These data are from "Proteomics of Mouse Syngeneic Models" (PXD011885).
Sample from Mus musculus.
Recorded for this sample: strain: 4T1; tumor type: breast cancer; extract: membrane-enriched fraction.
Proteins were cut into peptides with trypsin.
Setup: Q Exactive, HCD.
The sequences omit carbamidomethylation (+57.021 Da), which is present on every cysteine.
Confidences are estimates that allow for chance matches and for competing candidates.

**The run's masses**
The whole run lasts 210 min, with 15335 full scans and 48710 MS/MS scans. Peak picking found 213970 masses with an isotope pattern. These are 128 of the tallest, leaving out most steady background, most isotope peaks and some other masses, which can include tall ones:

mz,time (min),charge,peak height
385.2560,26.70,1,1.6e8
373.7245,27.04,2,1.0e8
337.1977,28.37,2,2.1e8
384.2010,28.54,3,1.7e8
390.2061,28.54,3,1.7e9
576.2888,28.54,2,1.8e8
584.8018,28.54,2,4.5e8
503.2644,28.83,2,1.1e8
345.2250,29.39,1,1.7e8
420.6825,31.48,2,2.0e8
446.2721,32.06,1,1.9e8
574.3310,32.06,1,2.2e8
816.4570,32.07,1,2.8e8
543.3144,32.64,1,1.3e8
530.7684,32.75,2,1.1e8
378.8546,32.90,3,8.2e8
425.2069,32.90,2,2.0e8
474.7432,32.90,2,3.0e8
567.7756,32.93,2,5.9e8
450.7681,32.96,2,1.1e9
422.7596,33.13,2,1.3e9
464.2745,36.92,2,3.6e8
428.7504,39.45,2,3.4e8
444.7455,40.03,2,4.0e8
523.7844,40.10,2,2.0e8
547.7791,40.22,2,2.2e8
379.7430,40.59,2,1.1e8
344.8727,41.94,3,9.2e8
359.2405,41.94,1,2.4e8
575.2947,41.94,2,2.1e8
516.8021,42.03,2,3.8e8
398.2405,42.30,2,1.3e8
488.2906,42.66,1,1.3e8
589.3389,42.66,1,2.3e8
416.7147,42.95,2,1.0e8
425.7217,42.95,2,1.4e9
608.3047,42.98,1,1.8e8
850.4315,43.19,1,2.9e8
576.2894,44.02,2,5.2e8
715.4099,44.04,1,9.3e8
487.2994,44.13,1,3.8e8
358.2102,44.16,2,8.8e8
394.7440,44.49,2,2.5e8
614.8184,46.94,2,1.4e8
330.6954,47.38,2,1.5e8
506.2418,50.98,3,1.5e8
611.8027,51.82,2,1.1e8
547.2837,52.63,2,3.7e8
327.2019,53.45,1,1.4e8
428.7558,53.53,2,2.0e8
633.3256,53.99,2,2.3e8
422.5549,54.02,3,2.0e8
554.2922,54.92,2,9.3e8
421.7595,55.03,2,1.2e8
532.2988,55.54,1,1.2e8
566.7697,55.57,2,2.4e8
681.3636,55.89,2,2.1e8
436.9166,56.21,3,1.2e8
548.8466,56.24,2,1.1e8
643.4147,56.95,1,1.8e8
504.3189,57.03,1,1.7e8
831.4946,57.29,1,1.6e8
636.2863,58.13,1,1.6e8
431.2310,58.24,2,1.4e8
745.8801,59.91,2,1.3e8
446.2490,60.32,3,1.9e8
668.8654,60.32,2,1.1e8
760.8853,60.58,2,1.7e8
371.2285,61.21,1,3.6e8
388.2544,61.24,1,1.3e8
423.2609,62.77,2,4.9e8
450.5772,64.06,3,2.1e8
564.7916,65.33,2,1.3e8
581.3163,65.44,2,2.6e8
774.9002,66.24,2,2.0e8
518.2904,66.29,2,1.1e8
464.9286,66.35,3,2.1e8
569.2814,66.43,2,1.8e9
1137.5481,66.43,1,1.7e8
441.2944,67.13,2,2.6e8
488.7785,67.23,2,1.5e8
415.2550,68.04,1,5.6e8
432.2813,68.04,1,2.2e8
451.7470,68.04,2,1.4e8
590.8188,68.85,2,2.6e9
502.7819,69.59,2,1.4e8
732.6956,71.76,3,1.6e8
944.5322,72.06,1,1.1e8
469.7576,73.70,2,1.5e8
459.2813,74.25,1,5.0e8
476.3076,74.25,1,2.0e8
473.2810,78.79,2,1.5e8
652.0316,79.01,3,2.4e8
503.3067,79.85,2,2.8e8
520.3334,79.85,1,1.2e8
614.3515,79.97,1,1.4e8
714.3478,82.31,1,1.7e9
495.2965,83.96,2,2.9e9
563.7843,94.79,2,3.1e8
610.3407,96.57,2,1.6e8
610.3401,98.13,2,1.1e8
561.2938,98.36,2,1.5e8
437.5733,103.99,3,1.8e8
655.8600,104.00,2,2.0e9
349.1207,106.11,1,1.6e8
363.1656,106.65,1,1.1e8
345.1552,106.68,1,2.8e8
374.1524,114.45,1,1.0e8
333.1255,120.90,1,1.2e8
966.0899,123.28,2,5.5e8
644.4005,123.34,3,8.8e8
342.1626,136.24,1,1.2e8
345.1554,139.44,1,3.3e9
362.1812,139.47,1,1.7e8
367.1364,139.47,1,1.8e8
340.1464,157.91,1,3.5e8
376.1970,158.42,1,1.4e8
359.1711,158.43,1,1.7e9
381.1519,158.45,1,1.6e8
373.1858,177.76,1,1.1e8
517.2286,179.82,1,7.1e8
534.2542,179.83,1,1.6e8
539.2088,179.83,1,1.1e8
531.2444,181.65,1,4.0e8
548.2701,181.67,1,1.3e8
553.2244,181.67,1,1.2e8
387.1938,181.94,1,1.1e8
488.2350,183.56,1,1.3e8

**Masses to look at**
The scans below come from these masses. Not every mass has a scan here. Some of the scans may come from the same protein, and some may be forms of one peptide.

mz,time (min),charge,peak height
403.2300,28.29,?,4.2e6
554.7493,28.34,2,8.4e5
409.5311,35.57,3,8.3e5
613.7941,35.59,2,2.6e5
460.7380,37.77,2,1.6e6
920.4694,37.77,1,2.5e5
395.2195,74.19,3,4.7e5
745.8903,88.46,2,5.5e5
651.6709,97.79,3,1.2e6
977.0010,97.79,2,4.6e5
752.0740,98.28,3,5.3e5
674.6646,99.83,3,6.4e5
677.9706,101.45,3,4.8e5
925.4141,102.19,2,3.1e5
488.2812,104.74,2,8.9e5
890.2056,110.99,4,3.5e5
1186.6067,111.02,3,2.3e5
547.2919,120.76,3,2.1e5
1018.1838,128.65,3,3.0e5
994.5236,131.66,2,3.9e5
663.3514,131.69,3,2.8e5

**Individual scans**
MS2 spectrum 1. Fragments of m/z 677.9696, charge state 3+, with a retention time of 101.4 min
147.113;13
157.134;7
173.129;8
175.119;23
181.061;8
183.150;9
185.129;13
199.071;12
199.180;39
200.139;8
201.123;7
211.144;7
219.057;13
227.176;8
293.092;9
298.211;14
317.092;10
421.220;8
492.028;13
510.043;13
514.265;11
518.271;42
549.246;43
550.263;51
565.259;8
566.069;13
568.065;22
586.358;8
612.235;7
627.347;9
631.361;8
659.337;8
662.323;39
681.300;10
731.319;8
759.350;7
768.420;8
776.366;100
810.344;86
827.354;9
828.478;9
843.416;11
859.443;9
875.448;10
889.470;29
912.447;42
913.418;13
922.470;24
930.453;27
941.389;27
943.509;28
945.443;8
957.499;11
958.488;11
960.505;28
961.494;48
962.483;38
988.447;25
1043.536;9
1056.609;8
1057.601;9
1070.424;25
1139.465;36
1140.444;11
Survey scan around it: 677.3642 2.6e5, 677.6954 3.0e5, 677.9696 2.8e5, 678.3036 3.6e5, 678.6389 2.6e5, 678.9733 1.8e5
Marked peaks:
776.366 y(6)
810.344 b(7)
550.263 b(5)
549.246 y(4)
662.323 y(5)
962.483 y(8)
1139.465 b(10)-H2O
941.389 b(8)
1070.424 b(9)
175.119 y(1)
185.129 a(2)
875.448 y(7)
681.300 b(6)
945.443 y(8)-NH3
421.220 b(4)
759.350 y(6)-NH3
Interpretation: (+42.01)-AVAHEMEMESVNLNMER (prob. 0.99)
Source protein: Rhomboid-related protein 2 (Rhbdl2, A2AGA4)

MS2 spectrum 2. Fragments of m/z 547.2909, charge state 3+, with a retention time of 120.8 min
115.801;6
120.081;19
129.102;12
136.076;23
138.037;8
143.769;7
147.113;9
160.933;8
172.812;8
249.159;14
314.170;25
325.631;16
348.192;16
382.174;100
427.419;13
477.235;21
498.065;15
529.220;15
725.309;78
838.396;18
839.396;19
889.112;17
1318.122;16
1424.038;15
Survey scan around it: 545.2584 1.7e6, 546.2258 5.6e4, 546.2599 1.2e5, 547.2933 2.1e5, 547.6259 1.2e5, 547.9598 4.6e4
Marked peaks:
725.309 y(6)
314.170 internal LAE
136.076 Y immonium
477.235 b(4)
120.081 F immonium
839.396 y(7) iso1
838.396 y(7)
348.192 b(3)
249.159 a(2)
129.102 y(1)-H2O
147.113 y(1)
Interpretation: YLAEIVLIDDFSNK (prob. 0.90)
Source protein: N-acetylgalactosaminyltransferase 7 (Galnt7, Q80VA0)

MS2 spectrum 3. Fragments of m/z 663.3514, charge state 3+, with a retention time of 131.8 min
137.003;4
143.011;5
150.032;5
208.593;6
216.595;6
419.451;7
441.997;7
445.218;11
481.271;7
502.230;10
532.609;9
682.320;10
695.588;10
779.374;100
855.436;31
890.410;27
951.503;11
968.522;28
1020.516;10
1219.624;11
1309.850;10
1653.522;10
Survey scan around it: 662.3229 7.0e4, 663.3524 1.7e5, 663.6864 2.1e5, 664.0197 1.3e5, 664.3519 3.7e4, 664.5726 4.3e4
Marked peaks:
779.374 y(7)
855.436 b(9)
968.522 b(10)
890.410 y(8)-NH3
445.218 y(8)-H2O++
951.503 b(10)-NH3
1020.516 y(9)
682.320 y(6)
502.230 internal PFADA
481.271 b(5)
Interpretation: GPNIVGPYGILQPFADAMK (prob. 0.90)
Source protein: NADH-ubiquinone oxidoreductase chain 1 (Mtnd1, P03888)

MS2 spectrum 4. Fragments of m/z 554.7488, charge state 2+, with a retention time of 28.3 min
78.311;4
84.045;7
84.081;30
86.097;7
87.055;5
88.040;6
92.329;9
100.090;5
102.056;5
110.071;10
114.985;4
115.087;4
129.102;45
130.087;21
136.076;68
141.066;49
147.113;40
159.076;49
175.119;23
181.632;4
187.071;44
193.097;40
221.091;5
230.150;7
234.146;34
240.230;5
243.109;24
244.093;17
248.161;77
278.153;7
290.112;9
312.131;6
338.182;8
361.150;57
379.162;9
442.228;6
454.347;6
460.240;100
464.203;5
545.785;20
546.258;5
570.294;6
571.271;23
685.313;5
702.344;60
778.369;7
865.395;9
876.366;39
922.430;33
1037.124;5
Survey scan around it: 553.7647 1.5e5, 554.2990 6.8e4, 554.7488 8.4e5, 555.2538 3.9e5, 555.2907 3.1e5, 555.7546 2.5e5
Marked peaks:
460.240 y(4)
248.161 y(2)
136.076 Y immonium
702.344 y(6)
159.076 a(2)
129.102 y(1)-H2O
187.071 b(2)
147.113 y(1)
193.097 internal GY-CO
922.430 y(8)
84.081 K-NH3 immonium
243.109 internal NQ
571.271 y(5)-NH3
130.087 y(1)-NH3
244.093 b(3)
84.045 Q-NH3 immonium
230.150 y(2)-H2O
570.294 y(5)-H2O
88.040 D immonium
442.228 y(4)-H2O
685.313 y(6)-NH3
87.055 N immonium
221.091 internal GY
Interpretation: ADGYNQPDTK (prob. 0.99)
Source protein: Heterogeneous nuclear ribonucleoprotein Q (Syncrip, Q7TMK9)

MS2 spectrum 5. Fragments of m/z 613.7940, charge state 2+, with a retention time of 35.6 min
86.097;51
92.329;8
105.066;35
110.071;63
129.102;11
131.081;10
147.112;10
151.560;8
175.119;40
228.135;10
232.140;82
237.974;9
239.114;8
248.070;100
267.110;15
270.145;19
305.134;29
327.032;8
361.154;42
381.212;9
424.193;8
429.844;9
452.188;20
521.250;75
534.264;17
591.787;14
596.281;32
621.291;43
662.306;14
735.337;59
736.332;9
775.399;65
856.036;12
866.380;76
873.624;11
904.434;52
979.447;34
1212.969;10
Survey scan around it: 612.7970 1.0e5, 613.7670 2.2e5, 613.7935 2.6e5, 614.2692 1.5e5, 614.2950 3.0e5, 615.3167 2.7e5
Marked peaks:
232.140 y(2)
521.250 y(9)++
775.399 y(7)
110.071 H immonium
904.434 y(8)
86.097 L/I immonium
175.119 y(1)
305.134 b(3)-H2O
452.188 b(4)
267.110 internal HE
662.306 y(6)
424.193 a(4)
239.114 internal HE-CO
Interpretation: GQHELSEVDGR (prob. 0.99)
Source protein: Desmoglein-2 (Dsg2, O55111)
Apparently also in the isolation window: SCIMNSGASGSR [z=2] - b(2) 248.070, b(3) 361.154, y(6) 534.264, y(7) 621.291, y(8) 735.337, y(9) 866.380

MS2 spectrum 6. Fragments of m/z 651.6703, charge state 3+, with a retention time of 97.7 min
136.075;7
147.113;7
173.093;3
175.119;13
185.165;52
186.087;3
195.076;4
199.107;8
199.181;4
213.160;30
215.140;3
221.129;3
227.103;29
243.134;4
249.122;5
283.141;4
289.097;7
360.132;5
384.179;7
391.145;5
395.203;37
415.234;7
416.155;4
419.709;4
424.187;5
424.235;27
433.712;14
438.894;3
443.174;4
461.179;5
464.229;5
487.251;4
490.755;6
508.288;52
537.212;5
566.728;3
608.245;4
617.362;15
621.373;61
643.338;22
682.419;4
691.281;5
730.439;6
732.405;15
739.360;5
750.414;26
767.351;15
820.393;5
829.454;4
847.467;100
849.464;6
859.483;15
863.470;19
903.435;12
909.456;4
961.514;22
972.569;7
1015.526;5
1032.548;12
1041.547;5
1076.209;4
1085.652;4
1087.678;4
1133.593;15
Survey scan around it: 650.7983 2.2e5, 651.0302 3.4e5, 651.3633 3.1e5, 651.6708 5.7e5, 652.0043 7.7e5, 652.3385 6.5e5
Marked peaks:
847.467 y(7)
621.373 y(5)
508.288 y(4)
185.165 a(2)
395.203 y(3)
213.160 b(2)
227.103 internal PE
424.235 y(7)++
750.414 y(6)
961.514 y(8)
732.405 y(6)-H2O
1133.593 y(10)
175.119 y(1)
1032.548 y(9)
903.435 b(8)-H2O
199.107 internal PE-CO
415.234 y(7)-H2O++
136.075 Y immonium
289.097 internal CQ
1015.526 y(9)-NH3
537.212 internal FTCQ
461.179 internal TCQA
360.132 internal CQA
249.122 internal FT
283.141 internal ANP
829.454 y(7)-H2O
243.134 internal EI
221.129 internal FT-CO
173.093 internal AT
215.140 internal EI-CO
186.087 internal AN
Interpretation: VIFTCQATANPEILGYR (prob. 0.99)
Source protein: Kin of IRRE-like protein 1 (Kirrel1, Q80W68)

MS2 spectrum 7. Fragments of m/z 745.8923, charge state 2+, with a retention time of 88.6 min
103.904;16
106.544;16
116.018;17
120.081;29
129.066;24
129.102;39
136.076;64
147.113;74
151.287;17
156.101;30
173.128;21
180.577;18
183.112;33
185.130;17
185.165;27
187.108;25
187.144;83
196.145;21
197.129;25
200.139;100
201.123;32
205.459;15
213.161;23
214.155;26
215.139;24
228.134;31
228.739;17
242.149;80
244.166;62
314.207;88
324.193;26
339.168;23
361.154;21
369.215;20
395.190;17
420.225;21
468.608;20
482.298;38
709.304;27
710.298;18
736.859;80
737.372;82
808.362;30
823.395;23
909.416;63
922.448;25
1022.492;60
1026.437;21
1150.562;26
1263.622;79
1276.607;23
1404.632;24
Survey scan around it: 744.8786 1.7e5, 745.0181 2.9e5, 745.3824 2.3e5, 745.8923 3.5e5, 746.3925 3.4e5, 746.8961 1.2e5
Marked peaks:
200.139 a(2)
314.207 internal LTV
737.372 parent-NH3++
1263.622 y(10)
147.113 y(1)
909.416 y(7)
1022.492 y(8)
129.102 y(1)-H2O
228.134 b(2)
808.362 y(6)
709.304 y(5)
1150.562 y(9)
324.193 b(3)-NH3
420.225 y(3)
361.154 internal TVC
Interpretation: QVLQLTVCECLK (prob. 0.99)
Source protein: Desmoglein-2 (Dsg2, O55111)

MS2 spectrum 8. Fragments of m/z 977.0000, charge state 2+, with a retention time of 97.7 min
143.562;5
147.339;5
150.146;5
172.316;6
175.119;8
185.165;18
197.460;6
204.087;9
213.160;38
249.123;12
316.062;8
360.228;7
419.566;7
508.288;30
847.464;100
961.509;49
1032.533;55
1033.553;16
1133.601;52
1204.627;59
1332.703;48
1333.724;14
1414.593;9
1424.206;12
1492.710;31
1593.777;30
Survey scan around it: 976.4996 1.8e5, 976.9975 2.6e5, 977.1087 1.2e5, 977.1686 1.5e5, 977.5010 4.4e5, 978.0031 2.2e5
Same neutral mass as scan 6, in a different charge state and at about the same time. Recurring here: that scan's b(2), y(1), y(4), y(7), y(8), y(9) and y(10).
Marked peaks:
847.464 y(7)
1204.627 y(11)
1032.533 y(9)
1133.601 y(10)
961.509 y(8)
1332.703 y(12)
213.160 b(2)
1492.710 y(13)
1593.777 y(14)
508.288 y(4)
185.165 a(2)
249.123 internal FT
175.119 y(1)
360.228 b(3)
Interpretation: VIFTCQATANPEILGYR (prob. 0.99)
Source protein: Kin of IRRE-like protein 1 (Kirrel1, Q80W68)

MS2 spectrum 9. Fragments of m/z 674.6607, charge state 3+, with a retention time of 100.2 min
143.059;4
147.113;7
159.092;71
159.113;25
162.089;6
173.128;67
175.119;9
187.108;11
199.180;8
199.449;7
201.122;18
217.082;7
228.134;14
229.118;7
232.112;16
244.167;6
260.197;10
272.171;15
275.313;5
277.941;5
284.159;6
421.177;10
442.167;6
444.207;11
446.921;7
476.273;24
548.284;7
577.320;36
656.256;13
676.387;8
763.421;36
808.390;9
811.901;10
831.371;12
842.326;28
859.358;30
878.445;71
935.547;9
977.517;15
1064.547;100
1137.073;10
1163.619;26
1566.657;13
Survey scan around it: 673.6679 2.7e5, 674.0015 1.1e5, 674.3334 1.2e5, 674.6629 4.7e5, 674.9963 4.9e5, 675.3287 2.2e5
Marked peaks:
1064.547 y(10)
159.092 W immonium
878.445 y(8)
173.128 internal VT-CO
577.320 y(5)
763.421 y(7)
859.358 b(7)
842.326 b(7)-NH3
1163.619 y(11)
159.113 internal VS-CO
476.273 y(4)
201.122 internal VT
977.517 y(9)
228.134 b(2)
656.256 b(6)-NH3
187.108 internal VS
444.207 b(4)
260.197 y(2)
676.387 y(6)
217.082 internal DT
147.113 y(1)
Interpretation: VQDTDNWVSVDSVTSEIK (prob. 0.99)
Source protein: Desmoglein-2 (Dsg2, O55111)

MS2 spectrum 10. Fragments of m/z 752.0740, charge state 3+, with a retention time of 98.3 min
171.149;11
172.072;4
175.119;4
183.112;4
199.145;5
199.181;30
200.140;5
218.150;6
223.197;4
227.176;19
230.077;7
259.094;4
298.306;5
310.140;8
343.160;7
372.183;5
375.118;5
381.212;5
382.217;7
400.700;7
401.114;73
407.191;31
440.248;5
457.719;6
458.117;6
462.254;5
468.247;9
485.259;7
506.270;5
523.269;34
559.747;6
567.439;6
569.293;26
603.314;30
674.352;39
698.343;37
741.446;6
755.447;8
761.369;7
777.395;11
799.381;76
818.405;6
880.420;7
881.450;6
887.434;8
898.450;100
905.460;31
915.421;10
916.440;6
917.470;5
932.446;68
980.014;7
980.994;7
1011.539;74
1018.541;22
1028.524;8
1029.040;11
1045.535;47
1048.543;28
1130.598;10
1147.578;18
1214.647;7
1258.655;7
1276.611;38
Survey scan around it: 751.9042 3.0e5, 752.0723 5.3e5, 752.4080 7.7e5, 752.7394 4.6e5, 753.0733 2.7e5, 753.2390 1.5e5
Marked peaks:
898.450 y(8)
799.381 y(7)
1011.539 y(9)
698.343 y(6)
407.191 internal PPPD
603.314 internal PPPDPV
569.293 y(5)
171.149 a(2)
1130.598 b(12)
468.247 y(4)
310.140 internal PPD
1028.524 y(20)++
980.014 y(19)++
218.150 y(2)
506.270 y(9)++
381.212 y(3)
199.145 b(2)
200.140 y(2)-H2O
Interpretation: VVPPPDPVASGNIIVTETSYAK (prob. 0.99)
Source protein: Desmoglein-2 (Dsg2, O55111)

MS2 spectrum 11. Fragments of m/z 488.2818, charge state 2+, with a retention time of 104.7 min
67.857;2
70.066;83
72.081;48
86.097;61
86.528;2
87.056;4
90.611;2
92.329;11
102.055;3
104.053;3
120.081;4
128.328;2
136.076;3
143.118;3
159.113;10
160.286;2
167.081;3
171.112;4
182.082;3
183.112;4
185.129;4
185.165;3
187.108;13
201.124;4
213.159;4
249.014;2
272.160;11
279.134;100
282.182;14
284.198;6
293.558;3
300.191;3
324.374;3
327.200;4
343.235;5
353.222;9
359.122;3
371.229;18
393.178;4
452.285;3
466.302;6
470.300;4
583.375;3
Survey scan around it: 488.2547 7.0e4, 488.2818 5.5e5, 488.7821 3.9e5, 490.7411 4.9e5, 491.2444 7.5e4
Marked peaks:
86.097 L/I immonium
72.081 V immonium
371.229 b(4)
282.182 internal LVS-H2O
353.222 b(4)-H2O
284.198 b(3)
343.235 a(4)
185.129 b(2)
300.191 internal LVS
104.053 M immonium
Interpretation: ALVSMDIVK (prob. 0.70)
Source protein: Sulfotransferase (Sult3a2, G5E904), if the peptide is right

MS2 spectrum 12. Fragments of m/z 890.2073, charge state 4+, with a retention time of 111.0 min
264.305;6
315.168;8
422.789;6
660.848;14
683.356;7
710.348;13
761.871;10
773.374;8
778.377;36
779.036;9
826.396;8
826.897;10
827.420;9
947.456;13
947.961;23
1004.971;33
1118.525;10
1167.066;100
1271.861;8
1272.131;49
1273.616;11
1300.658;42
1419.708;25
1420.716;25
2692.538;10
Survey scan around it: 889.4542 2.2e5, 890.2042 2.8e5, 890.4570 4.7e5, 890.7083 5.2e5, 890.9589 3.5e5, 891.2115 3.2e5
Marked peaks:
1167.066 y(21)++
1272.131 y(23)++
1300.658 y(24)++
778.377 y(21)+++
1004.971 y(18)++
1420.716 y(27)-NH3++
947.961 y(17)++ iso1
660.848 y(12)++
947.456 y(17)++
1118.525 y(20)++
761.871 y(14)++
826.897 y(15)++ iso1
827.420 b(9)-H2O
315.168 b(3)
826.396 y(15)++
Interpretation: NTVLSSVGSIGPLPNLDLEESDRPNSTITTSSTR (prob. 0.90)
Source protein: Desmoglein-2 (Dsg2, O55111)

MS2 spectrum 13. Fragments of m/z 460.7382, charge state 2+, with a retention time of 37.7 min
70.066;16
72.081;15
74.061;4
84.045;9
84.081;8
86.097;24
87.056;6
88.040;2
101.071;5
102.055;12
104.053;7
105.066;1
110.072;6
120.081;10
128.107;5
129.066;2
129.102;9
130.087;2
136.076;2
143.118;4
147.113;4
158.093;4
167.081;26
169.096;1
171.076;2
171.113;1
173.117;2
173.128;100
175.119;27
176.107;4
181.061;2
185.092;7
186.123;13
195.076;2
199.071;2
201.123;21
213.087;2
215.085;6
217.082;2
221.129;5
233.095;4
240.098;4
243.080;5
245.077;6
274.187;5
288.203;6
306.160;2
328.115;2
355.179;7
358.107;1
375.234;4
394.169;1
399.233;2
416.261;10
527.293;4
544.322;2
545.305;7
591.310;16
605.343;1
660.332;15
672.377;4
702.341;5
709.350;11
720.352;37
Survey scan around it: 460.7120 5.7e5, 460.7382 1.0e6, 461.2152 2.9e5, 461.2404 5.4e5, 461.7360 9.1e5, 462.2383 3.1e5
Marked peaks:
173.128 a(2)
720.352 y(6)
175.119 y(1)
86.097 L/I immonium
201.123 b(2)
591.310 y(5)
72.081 V immonium
102.055 E immonium
84.045 E-H2O immonium
274.187 y(2)
702.341 y(6)-H2O
375.234 y(3)
74.061 T immonium
158.093 y(1)-NH3
199.071 internal ES-H2O
217.082 internal ES
Interpretation: SIESETVR (prob. 0.98)
Source protein: Mitochondrial import inner membrane translocase subunit TIM44 (Timm44, O35857)

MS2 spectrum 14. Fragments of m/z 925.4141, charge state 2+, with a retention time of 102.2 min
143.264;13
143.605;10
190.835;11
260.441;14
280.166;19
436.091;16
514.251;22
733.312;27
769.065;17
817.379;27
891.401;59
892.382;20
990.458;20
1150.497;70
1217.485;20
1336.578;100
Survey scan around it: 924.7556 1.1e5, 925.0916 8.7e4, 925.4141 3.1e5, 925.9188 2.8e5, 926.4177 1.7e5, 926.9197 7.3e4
Marked peaks:
1336.578 y(11)
1150.497 y(10)
891.401 y(8)
817.379 y(14)++
514.251 b(5)
990.458 y(9)
Interpretation: TDPSLWCVSAWNDNGK (prob. 0.90)
Source protein: Alpha-1,3-mannosyl-glycoprotein 2-beta-N-acetylglucosaminyltransferase (Mgat1, P27808)

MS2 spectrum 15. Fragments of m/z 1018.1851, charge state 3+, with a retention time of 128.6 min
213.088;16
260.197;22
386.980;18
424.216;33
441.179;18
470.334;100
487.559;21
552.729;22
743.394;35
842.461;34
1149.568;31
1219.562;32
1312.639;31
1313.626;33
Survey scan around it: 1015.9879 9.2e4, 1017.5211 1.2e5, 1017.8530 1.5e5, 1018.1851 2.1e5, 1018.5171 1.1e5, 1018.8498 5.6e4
Marked peaks:
470.334 y(4)
743.394 b(7)
842.461 b(8)
1149.568 y(9)
260.197 y(2)
213.088 internal PD
Interpretation: KDGDTLIVVNNPDLLMYCDQEFPILK via the M+2 peak (prob. 0.60)
Source protein: GPI alpha-1,4-mannosyltransferase I, stabilizing subunit (Pigx, Q99LV7), if the peptide is right

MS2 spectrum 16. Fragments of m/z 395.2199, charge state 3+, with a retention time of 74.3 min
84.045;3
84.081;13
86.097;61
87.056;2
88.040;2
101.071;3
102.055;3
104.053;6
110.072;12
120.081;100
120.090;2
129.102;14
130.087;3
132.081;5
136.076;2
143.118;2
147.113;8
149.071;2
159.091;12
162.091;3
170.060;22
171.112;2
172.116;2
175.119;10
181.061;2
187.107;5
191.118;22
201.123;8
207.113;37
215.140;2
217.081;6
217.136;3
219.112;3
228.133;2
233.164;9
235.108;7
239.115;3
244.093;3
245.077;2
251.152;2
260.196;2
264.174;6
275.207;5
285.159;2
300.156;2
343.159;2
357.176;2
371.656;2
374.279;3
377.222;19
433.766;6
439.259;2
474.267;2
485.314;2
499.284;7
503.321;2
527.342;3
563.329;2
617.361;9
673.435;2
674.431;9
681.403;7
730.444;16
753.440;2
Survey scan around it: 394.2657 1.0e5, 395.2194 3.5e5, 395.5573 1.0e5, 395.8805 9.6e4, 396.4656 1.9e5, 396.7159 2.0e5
Marked peaks:
86.097 L/I immonium
377.222 y(6)++
159.091 W immonium
175.119 y(1)
499.284 y(8)++
433.766 y(7)++
264.174 y(4)++
104.053 M immonium
102.055 E immonium
527.342 y(4)
84.045 E-H2O immonium
753.440 y(6)
Interpretation: WMLPEPVRR (prob. 0.98)
Source protein: Rhomboid-related protein 2 (Rhbdl2, A2AGA4)

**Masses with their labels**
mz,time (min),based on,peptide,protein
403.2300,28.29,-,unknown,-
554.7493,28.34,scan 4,ADGYNQPDTK,Syncrip
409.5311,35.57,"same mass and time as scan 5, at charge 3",GQHELSEVDGR,Dsg2
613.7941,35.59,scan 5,GQHELSEVDGR,Dsg2
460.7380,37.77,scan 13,SIESETVR,Timm44
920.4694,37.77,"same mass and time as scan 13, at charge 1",SIESETVR,Timm44
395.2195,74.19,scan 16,WMLPEPVRR,Rhbdl2
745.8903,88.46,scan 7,QVLQLTVCECLK,Dsg2
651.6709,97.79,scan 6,VIFTCQATANPEILGYR,Kirrel1
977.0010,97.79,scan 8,VIFTCQATANPEILGYR,Kirrel1
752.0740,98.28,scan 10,VVPPPDPVASGNIIVTETSYAK,Dsg2
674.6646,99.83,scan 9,VQDTDNWVSVDSVTSEIK,Dsg2
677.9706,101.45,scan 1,(+42.01)-AVAHEMEMESVNLNMER,Rhbdl2
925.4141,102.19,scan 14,TDPSLWCVSAWNDNGK,Mgat1
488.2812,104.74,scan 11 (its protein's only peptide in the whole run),ALVSMDIVK (uncertain),"Sult3a2, if the peptide is right (rests on one peptide)"
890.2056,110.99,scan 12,NTVLSSVGSIGPLPNLDLEESDRPNSTITTSSTR,Dsg2
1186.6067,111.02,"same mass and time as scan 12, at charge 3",NTVLSSVGSIGPLPNLDLEESDRPNSTITTSSTR,Dsg2
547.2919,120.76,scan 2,YLAEIVLIDDFSNK,Galnt7
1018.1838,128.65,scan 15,KDGDTLIVVNNPDLLMYCDQEFPILK via the M+2 peak (uncertain),"Pigx, if the peptide is right"
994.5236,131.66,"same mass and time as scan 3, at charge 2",GPNIVGPYGILQPFADAMK,Mtnd1
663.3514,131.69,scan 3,GPNIVGPYGILQPFADAMK,Mtnd1

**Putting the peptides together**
- Scans 1 and 16: 2 peptides of Rhomboid-related protein 2 (Rhbdl2, A2AGA4). These scans cover residues 2-18 and 51-59 of its 302 residues.
- Scans 5, 7, 9, 10 and 12: 5 peptides of Desmoglein-2 (Dsg2, O55111). These scans cover residues 436-453, 589-600, 713-723, 924-945 and 1077-1110 of its 1122 residues.